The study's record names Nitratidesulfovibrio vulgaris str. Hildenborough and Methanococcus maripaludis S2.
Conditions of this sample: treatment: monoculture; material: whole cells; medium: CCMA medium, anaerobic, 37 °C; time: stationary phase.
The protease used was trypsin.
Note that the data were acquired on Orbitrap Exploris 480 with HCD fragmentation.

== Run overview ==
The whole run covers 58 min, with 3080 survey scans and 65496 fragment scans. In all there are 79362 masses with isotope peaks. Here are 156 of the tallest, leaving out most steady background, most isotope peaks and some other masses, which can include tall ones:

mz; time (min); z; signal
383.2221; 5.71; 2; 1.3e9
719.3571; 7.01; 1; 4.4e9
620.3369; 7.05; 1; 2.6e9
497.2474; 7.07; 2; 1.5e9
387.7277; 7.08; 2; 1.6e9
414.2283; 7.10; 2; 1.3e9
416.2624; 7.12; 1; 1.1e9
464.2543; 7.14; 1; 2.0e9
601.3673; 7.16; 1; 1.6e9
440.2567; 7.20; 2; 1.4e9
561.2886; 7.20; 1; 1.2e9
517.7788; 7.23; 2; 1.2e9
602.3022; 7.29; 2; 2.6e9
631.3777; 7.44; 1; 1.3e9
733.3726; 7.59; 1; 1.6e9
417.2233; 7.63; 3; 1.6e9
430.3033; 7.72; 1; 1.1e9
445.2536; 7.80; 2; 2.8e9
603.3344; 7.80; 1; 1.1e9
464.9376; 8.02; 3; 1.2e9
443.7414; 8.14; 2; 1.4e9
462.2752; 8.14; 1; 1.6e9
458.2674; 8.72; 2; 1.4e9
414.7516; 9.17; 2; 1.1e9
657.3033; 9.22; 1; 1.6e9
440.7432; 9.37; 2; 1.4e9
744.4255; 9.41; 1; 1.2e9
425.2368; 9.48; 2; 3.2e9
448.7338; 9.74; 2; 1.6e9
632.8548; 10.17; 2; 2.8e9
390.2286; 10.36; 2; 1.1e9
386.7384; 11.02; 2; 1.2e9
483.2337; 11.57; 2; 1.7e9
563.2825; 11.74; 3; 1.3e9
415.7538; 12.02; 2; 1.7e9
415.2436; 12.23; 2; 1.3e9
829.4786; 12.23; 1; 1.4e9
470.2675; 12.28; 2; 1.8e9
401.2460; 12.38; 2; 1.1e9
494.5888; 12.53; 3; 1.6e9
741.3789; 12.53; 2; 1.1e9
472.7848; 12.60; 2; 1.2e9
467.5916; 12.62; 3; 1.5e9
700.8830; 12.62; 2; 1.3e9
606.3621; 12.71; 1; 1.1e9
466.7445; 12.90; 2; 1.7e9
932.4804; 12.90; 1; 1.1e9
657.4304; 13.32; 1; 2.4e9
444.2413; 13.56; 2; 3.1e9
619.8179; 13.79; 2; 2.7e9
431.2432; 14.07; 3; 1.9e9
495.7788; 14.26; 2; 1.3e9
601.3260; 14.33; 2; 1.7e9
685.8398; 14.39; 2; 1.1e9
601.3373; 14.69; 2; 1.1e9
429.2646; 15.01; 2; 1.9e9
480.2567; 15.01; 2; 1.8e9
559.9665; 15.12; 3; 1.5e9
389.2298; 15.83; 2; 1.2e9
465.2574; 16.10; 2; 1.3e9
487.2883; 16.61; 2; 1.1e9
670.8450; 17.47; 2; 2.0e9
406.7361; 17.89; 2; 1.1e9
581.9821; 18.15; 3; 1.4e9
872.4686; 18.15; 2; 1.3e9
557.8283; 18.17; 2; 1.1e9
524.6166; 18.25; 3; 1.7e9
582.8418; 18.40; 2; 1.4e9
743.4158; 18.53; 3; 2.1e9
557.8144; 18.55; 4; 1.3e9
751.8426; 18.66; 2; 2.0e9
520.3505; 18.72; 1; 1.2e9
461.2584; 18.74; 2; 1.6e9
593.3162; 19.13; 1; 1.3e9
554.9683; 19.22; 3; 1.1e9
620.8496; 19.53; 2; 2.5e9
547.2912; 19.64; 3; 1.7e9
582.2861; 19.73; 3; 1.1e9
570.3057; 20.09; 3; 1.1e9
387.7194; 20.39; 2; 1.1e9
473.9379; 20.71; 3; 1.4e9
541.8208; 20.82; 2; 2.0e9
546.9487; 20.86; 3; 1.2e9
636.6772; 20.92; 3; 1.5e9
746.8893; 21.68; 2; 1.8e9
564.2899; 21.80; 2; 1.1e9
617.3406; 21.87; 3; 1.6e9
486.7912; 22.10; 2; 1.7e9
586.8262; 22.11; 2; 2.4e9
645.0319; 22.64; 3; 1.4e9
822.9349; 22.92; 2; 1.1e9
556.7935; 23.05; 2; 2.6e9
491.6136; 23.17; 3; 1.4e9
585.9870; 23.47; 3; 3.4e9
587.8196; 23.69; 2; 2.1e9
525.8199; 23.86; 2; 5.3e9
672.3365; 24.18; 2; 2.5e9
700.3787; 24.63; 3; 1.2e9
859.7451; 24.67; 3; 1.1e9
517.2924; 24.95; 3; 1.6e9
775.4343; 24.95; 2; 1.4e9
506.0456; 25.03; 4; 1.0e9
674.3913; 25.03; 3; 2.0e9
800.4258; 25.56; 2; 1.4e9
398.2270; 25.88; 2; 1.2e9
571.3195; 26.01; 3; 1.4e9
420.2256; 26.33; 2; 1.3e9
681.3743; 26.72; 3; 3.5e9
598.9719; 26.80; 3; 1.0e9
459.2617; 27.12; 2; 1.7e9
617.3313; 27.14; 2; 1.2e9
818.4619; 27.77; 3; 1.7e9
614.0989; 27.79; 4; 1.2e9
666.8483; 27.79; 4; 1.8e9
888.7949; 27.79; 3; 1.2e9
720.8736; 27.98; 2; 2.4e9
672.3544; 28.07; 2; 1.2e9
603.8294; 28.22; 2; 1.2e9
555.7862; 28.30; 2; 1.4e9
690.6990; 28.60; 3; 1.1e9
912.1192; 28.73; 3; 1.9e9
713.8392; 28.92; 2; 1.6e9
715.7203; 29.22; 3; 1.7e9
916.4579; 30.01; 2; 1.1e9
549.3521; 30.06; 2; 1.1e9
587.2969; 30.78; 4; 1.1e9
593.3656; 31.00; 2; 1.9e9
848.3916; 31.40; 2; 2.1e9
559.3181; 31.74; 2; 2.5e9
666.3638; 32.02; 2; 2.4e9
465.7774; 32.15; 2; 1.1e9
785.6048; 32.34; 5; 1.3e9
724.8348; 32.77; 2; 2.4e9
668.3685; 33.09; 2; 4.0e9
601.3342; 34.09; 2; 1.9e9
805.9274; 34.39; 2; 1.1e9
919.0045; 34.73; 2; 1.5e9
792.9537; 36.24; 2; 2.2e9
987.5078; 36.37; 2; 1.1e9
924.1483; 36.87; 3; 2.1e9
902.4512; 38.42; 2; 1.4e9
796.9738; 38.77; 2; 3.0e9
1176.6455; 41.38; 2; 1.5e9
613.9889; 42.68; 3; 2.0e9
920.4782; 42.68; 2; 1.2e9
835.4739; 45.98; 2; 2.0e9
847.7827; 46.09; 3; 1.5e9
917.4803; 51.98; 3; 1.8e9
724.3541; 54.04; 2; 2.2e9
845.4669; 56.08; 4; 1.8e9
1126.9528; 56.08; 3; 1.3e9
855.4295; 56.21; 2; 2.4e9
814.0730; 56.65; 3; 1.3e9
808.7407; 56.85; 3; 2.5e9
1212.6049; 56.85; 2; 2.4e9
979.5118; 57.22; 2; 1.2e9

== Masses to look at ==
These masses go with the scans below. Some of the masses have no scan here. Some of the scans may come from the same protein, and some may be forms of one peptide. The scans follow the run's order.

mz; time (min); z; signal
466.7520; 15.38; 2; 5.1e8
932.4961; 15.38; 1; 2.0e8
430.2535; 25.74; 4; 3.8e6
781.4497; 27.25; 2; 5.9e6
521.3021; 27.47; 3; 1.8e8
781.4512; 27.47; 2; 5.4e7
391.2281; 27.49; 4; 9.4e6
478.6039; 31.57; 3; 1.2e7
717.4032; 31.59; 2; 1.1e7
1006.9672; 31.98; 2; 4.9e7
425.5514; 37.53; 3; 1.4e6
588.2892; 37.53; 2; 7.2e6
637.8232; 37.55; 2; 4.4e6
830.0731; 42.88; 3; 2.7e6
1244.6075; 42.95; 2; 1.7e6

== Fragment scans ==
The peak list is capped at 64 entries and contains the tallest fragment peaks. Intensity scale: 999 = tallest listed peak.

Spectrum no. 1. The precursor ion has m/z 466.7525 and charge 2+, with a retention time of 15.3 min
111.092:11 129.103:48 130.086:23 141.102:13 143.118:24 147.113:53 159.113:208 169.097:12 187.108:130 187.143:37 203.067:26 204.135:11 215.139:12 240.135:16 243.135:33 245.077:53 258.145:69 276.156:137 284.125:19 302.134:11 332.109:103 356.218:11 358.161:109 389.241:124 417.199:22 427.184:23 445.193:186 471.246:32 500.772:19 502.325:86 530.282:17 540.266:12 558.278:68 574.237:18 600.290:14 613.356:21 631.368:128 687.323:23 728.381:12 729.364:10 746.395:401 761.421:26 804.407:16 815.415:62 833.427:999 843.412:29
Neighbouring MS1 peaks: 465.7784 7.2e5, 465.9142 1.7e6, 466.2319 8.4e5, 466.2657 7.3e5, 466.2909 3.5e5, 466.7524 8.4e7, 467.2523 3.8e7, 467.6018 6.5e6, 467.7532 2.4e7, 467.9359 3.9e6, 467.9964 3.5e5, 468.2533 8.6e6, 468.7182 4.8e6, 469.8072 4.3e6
Possible identities:
* VSDELIEK (prob. 99%)
Ion assignments: 833.427 -> y(7) | 746.395 -> y(6) | 159.113 -> a(2) | 445.193 -> int SDEL | 276.156 -> y(2) | 187.108 -> b(2) | 631.368 -> y(5) | 389.241 -> y(3) | 358.161 -> int DEL | 332.109 -> int SDE | 502.325 -> y(4) | 258.145 -> y(2)-H2O | 815.415 -> y(7)-H2O | 245.077 -> int DE | 147.113 -> y(1) | 129.103 -> y(1)-H2O | 243.135 -> int EL | 471.246 -> int DELI | 203.067 -> int SD | 130.086 -> y(1)-NH3 | 613.356 -> y(5)-H2O | 284.125 -> b(3)-H2O | 169.097 -> b(2)-H2O | 215.139 -> int EL-CO | 728.381 -> y(6)-H2O | 302.134 -> b(3) | 356.218 -> int ELI | 729.364 -> y(6)-NH3

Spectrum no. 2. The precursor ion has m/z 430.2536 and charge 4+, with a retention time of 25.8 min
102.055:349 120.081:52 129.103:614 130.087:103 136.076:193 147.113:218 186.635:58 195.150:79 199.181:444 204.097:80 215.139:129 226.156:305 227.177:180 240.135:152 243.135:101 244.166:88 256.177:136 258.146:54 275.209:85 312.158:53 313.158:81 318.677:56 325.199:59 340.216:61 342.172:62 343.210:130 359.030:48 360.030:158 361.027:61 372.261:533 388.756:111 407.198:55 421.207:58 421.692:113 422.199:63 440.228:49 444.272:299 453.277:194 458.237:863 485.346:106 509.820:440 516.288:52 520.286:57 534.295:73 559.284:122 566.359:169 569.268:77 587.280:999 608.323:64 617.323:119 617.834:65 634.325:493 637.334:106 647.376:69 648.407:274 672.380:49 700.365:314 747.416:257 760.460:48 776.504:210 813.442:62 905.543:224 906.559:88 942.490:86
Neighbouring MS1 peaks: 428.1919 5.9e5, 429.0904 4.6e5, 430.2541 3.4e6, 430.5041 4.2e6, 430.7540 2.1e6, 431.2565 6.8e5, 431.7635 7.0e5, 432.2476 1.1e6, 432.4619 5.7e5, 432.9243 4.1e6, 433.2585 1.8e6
Possible identities:
* RVSDELIEKYLPKK (prob. 99%)
Ion assignments: 587.280 -> b(5) | 458.237 -> b(4) | 129.103 -> y(1)-H2O | 372.261 -> y(3) | 199.181 -> int LI-CO | 509.820 -> y(8)++ | 102.055 -> E immonium | 700.365 -> b(6) | 226.156 -> int PK | 444.272 -> y(7)-H2O++ | 648.407 -> y(5) | 905.543 -> y(7) | 147.113 -> y(1) | 776.504 -> y(6) | 453.277 -> y(7)++ | 136.076 -> Y immonium | 227.177 -> int LI | 566.359 -> y(9)++ | 240.135 -> int EK-H2O | 256.177 -> b(2) | 343.210 -> b(3) | 215.139 -> int EL-CO | 559.284 -> a(5) | 617.323 -> b(10)++ | 388.756 -> y(6)++ | 485.346 -> y(4) | 130.087 -> y(1)-NH3 | 243.135 -> int EL | 942.490 -> b(8) | 275.209 -> y(2) | 569.268 -> b(5)-H2O | 534.295 -> int IEKY | 608.323 -> b(10)-H2O++ | 813.442 -> b(7) | 342.172 -> b(6)-NH3++ | 340.216 -> y(8)+++ | 325.199 -> b(3)-H2O | 186.635 -> y(3)++ | 421.207 -> int EKY | 258.146 -> int EK | 440.228 -> b(4)-H2O

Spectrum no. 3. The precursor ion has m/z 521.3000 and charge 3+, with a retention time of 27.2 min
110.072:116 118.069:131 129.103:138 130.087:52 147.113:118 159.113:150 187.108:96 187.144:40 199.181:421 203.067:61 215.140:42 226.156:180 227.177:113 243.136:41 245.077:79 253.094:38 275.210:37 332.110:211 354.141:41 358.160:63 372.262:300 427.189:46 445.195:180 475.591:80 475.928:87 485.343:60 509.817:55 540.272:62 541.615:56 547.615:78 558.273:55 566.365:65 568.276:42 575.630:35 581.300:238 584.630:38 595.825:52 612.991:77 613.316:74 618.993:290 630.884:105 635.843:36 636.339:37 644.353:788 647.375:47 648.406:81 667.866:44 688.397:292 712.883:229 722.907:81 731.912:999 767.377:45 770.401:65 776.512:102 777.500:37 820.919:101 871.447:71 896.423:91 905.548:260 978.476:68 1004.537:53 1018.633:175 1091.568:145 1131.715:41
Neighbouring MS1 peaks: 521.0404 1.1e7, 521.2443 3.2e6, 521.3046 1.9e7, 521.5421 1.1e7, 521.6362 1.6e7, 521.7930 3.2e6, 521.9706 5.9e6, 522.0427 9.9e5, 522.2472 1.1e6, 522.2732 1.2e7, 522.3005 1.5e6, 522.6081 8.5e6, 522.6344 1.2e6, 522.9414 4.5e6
Compared with scan 2, this peptide measures about 156.11 Da lighter. Shared peaks include scan 2's y(2), y(3), y(4), y(5), y(6), y(7), y(8)++ and y(9)++. Moved by the same mass: that scan's b(3) to 187.108 (b(2) here).
Possible identities:
* VSDELIEKYLPKK (prob. 99%)
Ion assignments: 731.912 -> y(12)++ | 644.353 -> b(11)++ | 199.181 -> int LI-CO | 372.262 -> y(3) | 688.397 -> y(11)++ | 905.548 -> y(7) | 332.110 -> int SDE | 226.156 -> int PK | 445.195 -> int SDEL | 1018.633 -> y(8) | 159.113 -> a(2) | 129.103 -> y(1)-H2O | 147.113 -> y(1) | 227.177 -> int LI | 630.884 -> y(10)++ | 776.512 -> y(6) | 187.108 -> b(2) | 648.406 -> y(5) | 722.907 -> y(12)-H2O++ | 245.077 -> int DE | 566.365 -> y(9)++ | 358.160 -> int DEL | 203.067 -> int SD | 485.343 -> y(4) | 509.817 -> y(8)++ | 595.825 -> b(10)++ | 130.087 -> y(1)-NH3 | 215.140 -> int EL-CO | 243.136 -> int EL | 1131.715 -> y(9) | 275.210 -> y(2)

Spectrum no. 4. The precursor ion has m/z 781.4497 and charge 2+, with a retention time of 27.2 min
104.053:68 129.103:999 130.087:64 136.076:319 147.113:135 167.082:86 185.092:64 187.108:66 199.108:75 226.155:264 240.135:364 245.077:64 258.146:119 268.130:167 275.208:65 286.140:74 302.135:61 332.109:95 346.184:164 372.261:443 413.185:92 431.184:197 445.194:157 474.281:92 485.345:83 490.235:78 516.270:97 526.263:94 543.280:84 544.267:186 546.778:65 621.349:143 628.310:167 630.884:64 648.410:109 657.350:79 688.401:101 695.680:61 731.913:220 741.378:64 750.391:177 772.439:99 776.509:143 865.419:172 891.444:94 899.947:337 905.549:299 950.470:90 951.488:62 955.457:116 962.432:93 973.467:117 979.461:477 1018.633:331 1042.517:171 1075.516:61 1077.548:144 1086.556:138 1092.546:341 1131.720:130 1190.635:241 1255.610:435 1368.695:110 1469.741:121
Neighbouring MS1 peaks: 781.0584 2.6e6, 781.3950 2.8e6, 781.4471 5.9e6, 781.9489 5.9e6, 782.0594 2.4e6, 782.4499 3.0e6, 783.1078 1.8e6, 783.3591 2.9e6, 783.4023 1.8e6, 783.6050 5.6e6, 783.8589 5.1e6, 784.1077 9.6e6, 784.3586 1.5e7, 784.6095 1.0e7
The same neutral mass as scan 3, at another charge and at about the same time. The peaks in common include scan 3's y(5), y(6), y(7), y(8), y(9), y(10)++, y(11)++ and y(12)++.
Possible identities:
* VSDELIEKYLPKK (prob. 99%)
Ion assignments: 129.103 -> y(1)-H2O | 372.261 -> y(3) | 1018.633 -> y(8) | 136.076 -> Y immonium | 905.549 -> y(7) | 1190.635 -> b(10) | 731.913 -> y(12)++ | 544.267 -> b(5) | 445.194 -> int SDEL | 1077.548 -> b(9) | 776.509 -> y(6) | 147.113 -> y(1) | 1131.720 -> y(9) | 648.410 -> y(5) | 688.401 -> y(11)++ | 772.439 -> precursor-H2O++ | 516.270 -> a(5) | 332.109 -> int SDE | 485.345 -> y(4) | 657.350 -> b(6) | 187.108 -> b(2) | 275.208 -> y(2) | 630.884 -> y(10)++ | 130.087 -> y(1)-NH3 | 302.135 -> b(3)
Probably co-isolated: KEPSTPTMTIYLNDEFKGNR/3 at m/z 781.06, with 258.146 -> b(2) | 346.184 -> y(3) | 474.281 -> y(4) | 543.280 -> b(5) | 621.349 -> y(5) | 741.378 -> b(7) | 750.391 -> y(6) | 865.419 -> y(7) | 973.467 -> b(9) | 979.461 -> y(8) | 1086.556 -> b(10) | 1092.546 -> y(9) | 1255.610 -> y(10) | 1368.695 -> y(11) | 1469.741 -> y(12)

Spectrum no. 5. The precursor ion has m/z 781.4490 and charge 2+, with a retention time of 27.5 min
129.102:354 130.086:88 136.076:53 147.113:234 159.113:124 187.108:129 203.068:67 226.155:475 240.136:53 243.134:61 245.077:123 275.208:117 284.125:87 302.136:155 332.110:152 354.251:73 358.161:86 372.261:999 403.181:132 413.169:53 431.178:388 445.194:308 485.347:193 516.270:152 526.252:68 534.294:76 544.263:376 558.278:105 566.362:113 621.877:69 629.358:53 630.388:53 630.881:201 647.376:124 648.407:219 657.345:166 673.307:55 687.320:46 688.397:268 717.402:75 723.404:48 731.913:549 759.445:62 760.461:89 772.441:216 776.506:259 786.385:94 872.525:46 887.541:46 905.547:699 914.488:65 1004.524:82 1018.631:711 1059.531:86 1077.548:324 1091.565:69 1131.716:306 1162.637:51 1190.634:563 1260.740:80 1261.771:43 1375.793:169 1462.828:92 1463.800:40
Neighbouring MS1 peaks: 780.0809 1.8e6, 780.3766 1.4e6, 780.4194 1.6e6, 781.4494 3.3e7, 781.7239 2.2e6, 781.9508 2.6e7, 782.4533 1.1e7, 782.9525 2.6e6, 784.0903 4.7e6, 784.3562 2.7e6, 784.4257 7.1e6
Same precursor as scan 4 and at about the same time. The peaks in common include that scan's y(5), y(6), y(7), y(8), y(9), y(10)++, y(11)++ and y(12)++.
Possible identities:
* VSDELIEKYLPKK (prob. 99%)
Ion assignments: 372.261 -> y(3) | 1018.631 -> y(8) | 905.547 -> y(7) | 1190.634 -> b(10) | 731.913 -> y(12)++ | 226.155 -> int PK | 431.178 -> b(4) | 544.263 -> b(5) | 129.102 -> y(1)-H2O | 1077.548 -> b(9) | 445.194 -> int SDEL | 1131.716 -> y(9) | 688.397 -> y(11)++ | 776.506 -> y(6) | 147.113 -> y(1) | 648.407 -> y(5) | 772.441 -> precursor-H2O++ | 630.881 -> y(10)++ | 485.347 -> y(4) | 1375.793 -> y(11) | 657.345 -> b(6) | 302.136 -> b(3) | 516.270 -> a(5) | 332.110 -> int SDE | 403.181 -> a(4) | 187.108 -> b(2) | 159.113 -> a(2) | 245.077 -> int DE | 275.208 -> y(2) | 566.362 -> y(9)++ | 786.385 -> b(7) | 1462.828 -> y(12) | 130.086 -> y(1)-NH3 | 284.125 -> b(3)-H2O | 358.161 -> int DEL | 1059.531 -> b(9)-H2O | 534.294 -> int IEKY | 354.251 -> y(3)-H2O | 621.877 -> y(10)-H2O++ | 526.252 -> b(5)-H2O | 203.068 -> int SD | 914.488 -> b(8) | 243.134 -> int EL | 136.076 -> Y immonium | 413.169 -> b(4)-H2O | 1162.637 -> a(10) | 723.404 -> y(12)-NH3++ | 887.541 -> y(7)-H2O

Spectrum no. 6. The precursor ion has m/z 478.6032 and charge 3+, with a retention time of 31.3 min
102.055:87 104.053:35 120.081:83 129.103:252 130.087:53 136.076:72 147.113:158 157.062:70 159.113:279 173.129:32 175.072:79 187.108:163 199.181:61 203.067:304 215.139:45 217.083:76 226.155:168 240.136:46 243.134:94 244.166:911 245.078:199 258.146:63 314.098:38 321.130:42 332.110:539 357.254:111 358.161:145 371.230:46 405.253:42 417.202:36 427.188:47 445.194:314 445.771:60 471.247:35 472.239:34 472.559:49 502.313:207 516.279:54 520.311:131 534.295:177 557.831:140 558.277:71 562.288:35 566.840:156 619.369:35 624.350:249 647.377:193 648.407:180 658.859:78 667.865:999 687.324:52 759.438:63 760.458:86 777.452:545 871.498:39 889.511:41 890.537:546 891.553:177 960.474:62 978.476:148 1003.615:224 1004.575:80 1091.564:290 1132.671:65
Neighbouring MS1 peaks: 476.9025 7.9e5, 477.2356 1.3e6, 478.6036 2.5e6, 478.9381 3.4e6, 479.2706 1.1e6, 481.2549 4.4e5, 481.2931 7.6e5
Relative to scan 3, this peptide measures about 128.09 Da lighter. Recurring here: scan 3's b(2) and y(1). Moved by the same mass: that scan's y(3) to 244.166 (y(2) here), y(4) to 357.254 (y(3) here), y(5) to 520.311 (y(4) here), y(6) to 648.407 (y(5) here), y(7) to 777.452 (y(6) here).
Possible identities:
* VSDELIEKYLPK (prob. 99%)
Ion assignments: 667.865 -> y(11)++ | 244.166 -> y(2) | 890.537 -> y(7) | 777.452 -> y(6) | 332.110 -> int SDE | 445.194 -> int SDEL | 203.067 -> int SD | 159.113 -> a(2) | 129.103 -> y(1)-H2O | 624.350 -> y(10)++ | 1003.615 -> y(8) | 502.313 -> y(8)++ | 245.078 -> int DE | 648.407 -> y(5) | 534.295 -> int IEKY | 226.155 -> y(2)-H2O | 187.108 -> b(2) | 147.113 -> y(1) | 566.840 -> y(9)++ | 358.161 -> int DEL | 557.831 -> y(9)-H2O++ | 520.311 -> y(4) | 357.254 -> y(3) | 243.134 -> int EL | 102.055 -> E immonium | 175.072 -> int SD-CO | 658.859 -> y(11)-H2O++ | 217.083 -> int DE-CO | 136.076 -> Y immonium | 1132.671 -> y(9) | 258.146 -> int EK | 759.438 -> y(6)-H2O | 445.771 -> y(7)++ | 130.087 -> y(1)-NH3 | 240.136 -> int EK-H2O | 371.230 -> int IEK | 215.139 -> int EL-CO | 405.253 -> int KYL | 314.098 -> int SDE-H2O | 471.247 -> int DELI

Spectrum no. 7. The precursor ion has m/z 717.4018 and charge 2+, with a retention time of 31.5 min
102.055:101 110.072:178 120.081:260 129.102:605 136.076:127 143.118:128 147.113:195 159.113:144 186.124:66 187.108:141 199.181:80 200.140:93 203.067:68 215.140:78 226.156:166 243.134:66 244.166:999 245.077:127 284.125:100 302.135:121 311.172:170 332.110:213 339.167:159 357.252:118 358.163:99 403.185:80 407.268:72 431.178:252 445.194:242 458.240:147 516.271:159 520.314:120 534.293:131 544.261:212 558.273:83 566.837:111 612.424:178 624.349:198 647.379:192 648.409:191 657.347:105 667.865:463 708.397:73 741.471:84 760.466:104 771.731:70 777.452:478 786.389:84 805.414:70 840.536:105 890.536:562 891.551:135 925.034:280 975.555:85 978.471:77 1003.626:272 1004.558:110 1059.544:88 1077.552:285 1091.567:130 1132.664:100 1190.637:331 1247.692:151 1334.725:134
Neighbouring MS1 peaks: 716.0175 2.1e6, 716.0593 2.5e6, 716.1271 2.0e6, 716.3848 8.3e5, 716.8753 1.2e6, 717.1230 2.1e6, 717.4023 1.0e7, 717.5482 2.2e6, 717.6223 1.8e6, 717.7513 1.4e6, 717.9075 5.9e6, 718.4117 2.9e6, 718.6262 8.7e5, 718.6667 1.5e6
The same neutral mass as scan 6, at another charge and at about the same time. The peaks in common include that scan's y(5), y(6), y(7), y(8), y(9), y(9)++, y(10)++ and y(11)++.
Possible identities:
* VSDELIEKYLPK (prob. 99%)
Ion assignments: 244.166 -> y(2) | 129.102 -> y(1)-H2O | 890.536 -> y(7) | 777.452 -> y(6) | 667.865 -> y(11)++ | 1190.637 -> b(10) | 1077.552 -> b(9) | 1003.626 -> y(8) | 431.178 -> b(4) | 445.194 -> int SDEL | 332.110 -> int SDE | 544.261 -> b(5) | 624.349 -> y(10)++ | 147.113 -> y(1) | 648.409 -> y(5) | 226.156 -> y(2)-H2O | 516.271 -> a(5) | 1247.692 -> y(10) | 159.113 -> a(2) | 187.108 -> b(2) | 1334.725 -> y(11) | 534.293 -> int IEKY | 245.077 -> int DE | 136.076 -> Y immonium | 302.135 -> b(3) | 520.314 -> y(4) | 357.252 -> y(3) | 566.837 -> y(9)++ | 657.347 -> b(6) | 102.055 -> E immonium | 1132.664 -> y(9) | 284.125 -> b(3)-H2O | 358.163 -> int DEL | 1059.544 -> b(9)-H2O | 786.389 -> b(7) | 403.185 -> a(4) | 215.140 -> int EL-CO | 708.397 -> precursor-H2O++ | 203.067 -> int SD | 243.134 -> int EL

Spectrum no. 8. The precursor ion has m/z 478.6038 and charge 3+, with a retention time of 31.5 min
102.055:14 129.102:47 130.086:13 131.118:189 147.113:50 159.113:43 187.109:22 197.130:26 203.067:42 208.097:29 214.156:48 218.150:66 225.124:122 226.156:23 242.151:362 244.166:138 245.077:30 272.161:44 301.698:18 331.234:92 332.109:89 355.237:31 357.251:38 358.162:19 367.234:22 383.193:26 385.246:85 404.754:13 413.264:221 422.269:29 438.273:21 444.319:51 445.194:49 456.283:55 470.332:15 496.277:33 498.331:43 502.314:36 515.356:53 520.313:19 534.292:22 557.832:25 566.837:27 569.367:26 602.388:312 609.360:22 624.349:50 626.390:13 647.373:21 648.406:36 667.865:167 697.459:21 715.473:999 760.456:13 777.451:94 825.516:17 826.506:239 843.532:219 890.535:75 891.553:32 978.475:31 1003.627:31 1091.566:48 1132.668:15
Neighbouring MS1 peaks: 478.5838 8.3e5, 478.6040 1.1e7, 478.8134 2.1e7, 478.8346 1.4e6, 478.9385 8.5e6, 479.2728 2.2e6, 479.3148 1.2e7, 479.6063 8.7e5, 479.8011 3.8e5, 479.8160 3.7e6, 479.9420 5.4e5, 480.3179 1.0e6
The same neutral mass as scan 7, in a different charge state and at about the same time. Shared peaks include scan 7's y(5), y(6), y(7), y(8), y(9), y(9)++, y(10)++ and y(11)++.
Possible identities:
* VSDELIEKYLPK (prob. 99%)
Ion assignments: 667.865 -> y(11)++ | 244.166 -> y(2) | 777.451 -> y(6) | 890.535 -> y(7) | 624.349 -> y(10)++ | 147.113 -> y(1) | 129.102 -> y(1)-H2O | 159.113 -> a(2) | 357.251 -> y(3) | 502.314 -> y(8)++ | 648.406 -> y(5) | 1003.627 -> y(8) | 566.837 -> y(9)++ | 557.832 -> y(9)-H2O++ | 226.156 -> y(2)-H2O | 187.109 -> b(2) | 520.313 -> y(4) | 1132.668 -> y(9) | 102.055 -> E immonium | 130.086 -> y(1)-NH3
Probably co-isolated: IQLSALLAK/2 at m/z 478.81, with 218.150 -> y(2) | 242.151 -> b(2) | 331.234 -> y(3) | 355.237 -> b(3) | 444.319 -> y(4) | 515.356 -> y(5) | 602.388 -> y(6) | 626.390 -> b(6) | 715.473 -> y(7) | 843.532 -> y(8)

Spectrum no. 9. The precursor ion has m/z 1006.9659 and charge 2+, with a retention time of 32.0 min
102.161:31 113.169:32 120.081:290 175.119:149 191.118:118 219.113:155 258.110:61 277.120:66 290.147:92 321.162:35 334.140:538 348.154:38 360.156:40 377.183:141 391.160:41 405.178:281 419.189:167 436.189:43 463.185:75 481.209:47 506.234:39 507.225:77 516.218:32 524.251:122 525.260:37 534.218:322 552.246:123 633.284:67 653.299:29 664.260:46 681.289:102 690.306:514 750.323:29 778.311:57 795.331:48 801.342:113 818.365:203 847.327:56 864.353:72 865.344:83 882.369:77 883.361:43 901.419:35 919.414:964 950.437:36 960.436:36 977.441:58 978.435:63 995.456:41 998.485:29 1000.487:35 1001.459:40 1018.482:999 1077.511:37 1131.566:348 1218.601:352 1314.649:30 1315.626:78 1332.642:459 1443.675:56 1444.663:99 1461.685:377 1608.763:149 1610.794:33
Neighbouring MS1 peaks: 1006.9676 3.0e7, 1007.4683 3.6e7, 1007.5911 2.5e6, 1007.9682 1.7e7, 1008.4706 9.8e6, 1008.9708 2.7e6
Possible identities:
* FADAFENSIVTQGVDEDR (prob. 99%)
Ion assignments: 1018.482 -> y(9) | 919.414 -> y(8) | 334.140 -> b(3) | 690.306 -> y(6) | 1332.642 -> y(12) | 1461.685 -> y(13) | 1218.601 -> y(11) | 1131.566 -> y(10) | 534.218 -> y(4) | 120.081 -> F immonium | 405.178 -> b(4) | 818.365 -> y(7) | 419.189 -> y(3) | 219.113 -> b(2) | 175.119 -> y(1) | 1608.763 -> y(14) | 377.183 -> a(4) | 552.246 -> b(5) | 524.251 -> a(5) | 191.118 -> a(2) | 801.342 -> y(7)-NH3 | 681.289 -> b(6) | 1444.663 -> y(13)-NH3 | 290.147 -> y(2) | 865.344 -> b(8)-NH3 | 1315.626 -> y(12)-NH3 | 882.369 -> b(8) | 463.185 -> int DAFE | 864.353 -> b(8)-H2O | 633.284 -> y(5) | 277.120 -> int FE | 258.110 -> int ADA | 977.441 -> b(9)-H2O | 778.311 -> b(7)-NH3 | 1443.675 -> y(13)-H2O | 795.331 -> b(7) | 995.456 -> b(9) | 391.160 -> int FEN | 1001.459 -> y(9)-NH3 | 348.154 -> int AFE | 653.299 -> a(6)

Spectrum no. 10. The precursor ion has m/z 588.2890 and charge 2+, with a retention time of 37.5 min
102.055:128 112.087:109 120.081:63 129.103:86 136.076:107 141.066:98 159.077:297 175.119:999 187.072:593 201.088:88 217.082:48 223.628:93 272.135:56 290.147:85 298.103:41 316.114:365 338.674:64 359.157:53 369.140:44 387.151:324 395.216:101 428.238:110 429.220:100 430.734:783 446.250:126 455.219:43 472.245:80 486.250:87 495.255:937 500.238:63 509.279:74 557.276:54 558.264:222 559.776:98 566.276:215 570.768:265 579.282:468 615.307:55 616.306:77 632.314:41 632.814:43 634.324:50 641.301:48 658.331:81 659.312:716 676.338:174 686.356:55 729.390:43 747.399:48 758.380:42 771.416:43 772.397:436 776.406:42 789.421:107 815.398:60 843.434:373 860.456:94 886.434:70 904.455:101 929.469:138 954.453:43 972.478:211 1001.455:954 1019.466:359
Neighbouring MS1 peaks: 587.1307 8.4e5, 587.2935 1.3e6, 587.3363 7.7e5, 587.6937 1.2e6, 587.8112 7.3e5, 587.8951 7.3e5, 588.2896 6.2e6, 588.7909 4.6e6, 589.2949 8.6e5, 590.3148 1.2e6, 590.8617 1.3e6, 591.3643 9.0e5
Possible identities:
* GEEALTERDR (prob. 99%)
Ion assignments: 175.119 -> y(1) | 1001.455 -> b(9) | 495.255 -> y(8)++ | 430.734 -> y(7)++ | 659.312 -> y(5)-NH3 | 187.072 -> b(2) | 579.282 -> precursor-H2O++ | 772.397 -> y(6)-NH3 | 843.434 -> y(7)-NH3 | 316.114 -> b(3) | 387.151 -> b(4) | 159.077 -> a(2) | 558.264 -> y(4)-NH3 | 972.478 -> y(8)-NH3 | 676.338 -> y(5) | 102.055 -> E immonium | 446.250 -> y(3) | 428.238 -> y(3)-H2O | 112.087 -> R-NH3 immonium | 789.421 -> y(6) | 395.216 -> y(6)++ | 429.220 -> y(3)-NH3 | 559.776 -> y(9)++ | 860.456 -> y(7) | 201.088 -> int EA | 486.250 -> y(8)-H2O++ | 290.147 -> y(2) | 658.331 -> y(5)-H2O | 472.245 -> a(5) | 886.434 -> b(8) | 338.674 -> y(5)++ | 500.238 -> b(5) | 272.135 -> y(2)-H2O | 557.276 -> y(4)-H2O | 359.157 -> a(4) | 369.140 -> b(4)-H2O | 771.416 -> y(6)-H2O | 298.103 -> b(3)-H2O

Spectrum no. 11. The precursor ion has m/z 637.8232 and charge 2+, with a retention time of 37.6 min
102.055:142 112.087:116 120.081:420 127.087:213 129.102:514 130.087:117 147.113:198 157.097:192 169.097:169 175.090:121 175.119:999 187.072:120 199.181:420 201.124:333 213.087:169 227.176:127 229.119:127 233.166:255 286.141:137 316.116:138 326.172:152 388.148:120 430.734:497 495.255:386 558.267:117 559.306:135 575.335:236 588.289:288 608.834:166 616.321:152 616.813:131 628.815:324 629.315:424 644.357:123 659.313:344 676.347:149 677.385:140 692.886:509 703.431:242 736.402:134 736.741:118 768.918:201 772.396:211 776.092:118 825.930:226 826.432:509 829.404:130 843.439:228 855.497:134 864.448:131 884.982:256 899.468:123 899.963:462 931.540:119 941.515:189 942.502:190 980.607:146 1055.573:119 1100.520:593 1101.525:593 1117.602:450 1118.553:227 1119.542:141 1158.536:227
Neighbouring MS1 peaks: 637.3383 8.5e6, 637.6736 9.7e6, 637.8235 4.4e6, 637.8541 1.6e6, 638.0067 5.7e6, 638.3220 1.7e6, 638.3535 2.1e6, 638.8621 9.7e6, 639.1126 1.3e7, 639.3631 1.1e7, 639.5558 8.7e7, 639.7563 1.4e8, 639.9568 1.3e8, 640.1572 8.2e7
Against scan 10, the neutral mass is about 99.07 Da heavier. The two peak together, so the shorter may have broken off the longer in the ion source. Recurring here: scan 10's y(1), y(5), y(7)++ and y(8)++. Shifted by that mass: that scan's b(2) to 286.141 (b(3) here), b(9) to 1100.520 (b(10) here).
Possible identities:
* VGEEALTERDR (prob. 99%)
Ion assignments: 175.119 -> y(1) | 1100.520 -> b(10) | 1101.525 -> y(9)-NH3 | 129.102 -> a(2) | 430.734 -> y(7)++ | 629.315 -> precursor-NH3++ | 495.255 -> y(8)++ | 659.313 -> y(5)-NH3 | 628.815 -> precursor-H2O++ | 588.289 -> y(10)++ | 843.439 -> y(7)-NH3 | 1118.553 -> y(9) | 1158.536 -> y(10)-NH3 | 772.396 -> y(6)-NH3 | 157.097 -> b(2) | 676.347 -> y(5) | 102.055 -> E immonium | 316.116 -> int GEE | 286.141 -> b(3) | 829.404 -> b(8) | 187.072 -> int GE | 558.267 -> y(4)-NH3 | 112.087 -> R-NH3 immonium

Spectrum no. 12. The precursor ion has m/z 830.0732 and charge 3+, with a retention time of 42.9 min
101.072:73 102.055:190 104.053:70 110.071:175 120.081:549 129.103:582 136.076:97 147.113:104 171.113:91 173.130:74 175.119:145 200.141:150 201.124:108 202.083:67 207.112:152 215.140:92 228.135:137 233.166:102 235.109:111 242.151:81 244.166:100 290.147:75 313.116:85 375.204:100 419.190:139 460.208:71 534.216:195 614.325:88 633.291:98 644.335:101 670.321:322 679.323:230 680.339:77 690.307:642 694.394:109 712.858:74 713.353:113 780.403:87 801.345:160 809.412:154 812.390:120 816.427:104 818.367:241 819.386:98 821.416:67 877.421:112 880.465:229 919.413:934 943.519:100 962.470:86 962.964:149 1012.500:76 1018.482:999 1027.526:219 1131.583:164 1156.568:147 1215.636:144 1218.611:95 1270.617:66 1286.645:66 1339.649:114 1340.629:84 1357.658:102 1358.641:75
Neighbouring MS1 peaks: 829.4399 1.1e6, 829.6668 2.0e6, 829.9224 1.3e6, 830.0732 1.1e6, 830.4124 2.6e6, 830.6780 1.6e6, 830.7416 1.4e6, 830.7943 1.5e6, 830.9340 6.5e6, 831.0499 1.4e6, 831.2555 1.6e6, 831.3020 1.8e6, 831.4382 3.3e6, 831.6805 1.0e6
Relative to scan 9, this peptide measures about 475.28 Da heavier. Recurring here: that scan's y(4), y(5), y(6), y(7), y(8), y(9), y(10) and y(11). Shifted by that mass: that scan's b(2) to 694.394 (b(6) here), b(3) to 809.412 (b(7) here), b(4) to 880.465 (b(8) here), b(5) to 1027.526 (b(9) here), b(6) to 1156.568 (b(10) here).
Possible identities:
* SFLKFADAFENSIVTQGVDEDR (prob. 99%)
Ion assignments: 1018.482 -> y(9) | 919.413 -> y(8) | 690.307 -> y(6) | 120.081 -> F immonium | 670.321 -> b(12)-H2O++ | 818.367 -> y(7) | 679.323 -> b(12)++ | 880.465 -> b(8) | 1027.526 -> b(9) | 534.216 -> y(4) | 102.055 -> E immonium | 1131.583 -> y(10) | 801.345 -> y(7)-NH3 | 809.412 -> b(7) | 207.112 -> a(2) | 1156.568 -> b(10) | 175.119 -> y(1) | 419.190 -> y(3) | 1339.649 -> b(12)-H2O | 235.109 -> b(2) | 694.394 -> b(6) | 201.124 -> int SI | 1357.658 -> b(12) | 633.291 -> y(5) | 1218.611 -> y(11) | 1340.629 -> b(12)-NH3 | 290.147 -> y(2) | 173.130 -> int SI-CO | 101.072 -> Q immonium | 460.208 -> y(8)++ | 202.083 -> int NS | 1270.617 -> b(11)

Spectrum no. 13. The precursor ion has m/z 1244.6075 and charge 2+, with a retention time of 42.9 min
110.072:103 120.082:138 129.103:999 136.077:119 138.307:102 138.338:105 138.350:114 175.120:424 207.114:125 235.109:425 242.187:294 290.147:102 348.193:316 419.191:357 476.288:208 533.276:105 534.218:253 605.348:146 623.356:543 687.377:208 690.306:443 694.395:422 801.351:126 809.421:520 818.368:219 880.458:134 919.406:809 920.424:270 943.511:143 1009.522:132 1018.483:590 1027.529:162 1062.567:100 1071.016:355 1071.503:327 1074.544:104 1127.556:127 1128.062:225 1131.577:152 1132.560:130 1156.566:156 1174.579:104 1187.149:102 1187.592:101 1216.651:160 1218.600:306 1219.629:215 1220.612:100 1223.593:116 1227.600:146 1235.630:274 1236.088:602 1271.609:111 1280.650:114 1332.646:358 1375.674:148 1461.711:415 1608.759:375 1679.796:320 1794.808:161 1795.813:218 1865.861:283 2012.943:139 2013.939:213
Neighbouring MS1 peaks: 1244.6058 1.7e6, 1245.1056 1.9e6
Same neutral mass as scan 12, in a different charge state and at about the same time. Shared peaks include that scan's y(3), y(4), y(6), y(7), y(8), y(9), y(10) and y(11).
Possible identities:
* SFLKFADAFENSIVTQGVDEDR (prob. 99%)
Ion assignments: 919.406 -> y(8) | 1236.088 -> precursor-NH3++ | 1018.483 -> y(9) | 623.356 -> b(5) | 809.421 -> b(7) | 690.306 -> y(6) | 235.109 -> b(2) | 175.120 -> y(1) | 694.395 -> b(6) | 1608.759 -> y(14) | 1332.646 -> y(12) | 419.191 -> y(3) | 1071.016 -> y(19)++ | 1679.796 -> y(15) | 348.193 -> b(3) | 1218.600 -> y(11) | 242.187 -> int LK | 1865.861 -> y(17) | 534.218 -> y(4) | 1128.062 -> y(20)++ 13C | 818.368 -> y(7) | 1795.813 -> y(16) 13C | 2013.939 -> y(18) 13C | 476.288 -> b(4) | 1027.529 -> b(9) | 1794.808 -> y(16) | 1156.566 -> b(10) | 1131.577 -> y(10) | 605.348 -> b(5)-H2O | 2012.943 -> y(18) | 120.082 -> F immonium | 880.458 -> b(8) | 1009.522 -> b(9)-H2O | 1127.556 -> y(20)++ | 207.114 -> a(2) | 290.147 -> y(2)

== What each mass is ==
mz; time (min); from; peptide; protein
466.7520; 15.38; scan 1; VSDELIEK; atpB
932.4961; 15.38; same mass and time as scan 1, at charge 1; VSDELIEK; atpB
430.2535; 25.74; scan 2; RVSDELIEKYLPKK; atpB
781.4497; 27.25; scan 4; VSDELIEKYLPKK; atpB
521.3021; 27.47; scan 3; VSDELIEKYLPKK; atpB
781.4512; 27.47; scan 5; VSDELIEKYLPKK; atpB
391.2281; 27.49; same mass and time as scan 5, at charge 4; VSDELIEKYLPKK; atpB
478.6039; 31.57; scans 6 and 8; VSDELIEKYLPK; atpB
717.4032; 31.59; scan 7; VSDELIEKYLPK; atpB
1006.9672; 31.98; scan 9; FADAFENSIVTQGVDEDR; atpB
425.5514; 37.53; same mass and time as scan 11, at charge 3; VGEEALTERDR; atpB
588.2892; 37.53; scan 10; GEEALTERDR; atpB
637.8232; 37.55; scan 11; VGEEALTERDR; atpB
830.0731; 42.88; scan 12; SFLKFADAFENSIVTQGVDEDR; atpB
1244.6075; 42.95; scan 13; SFLKFADAFENSIVTQGVDEDR; atpB

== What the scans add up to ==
- Scans 1, 2, 3, 4, 5, 6, 7, 8, 9, 10, 11, 12 and 13: 8 peptides of A-type ATP synthase subunit B (atpB, Q6LYE6). These scans cover residues 394-426 and 449-462 of its 462 residues.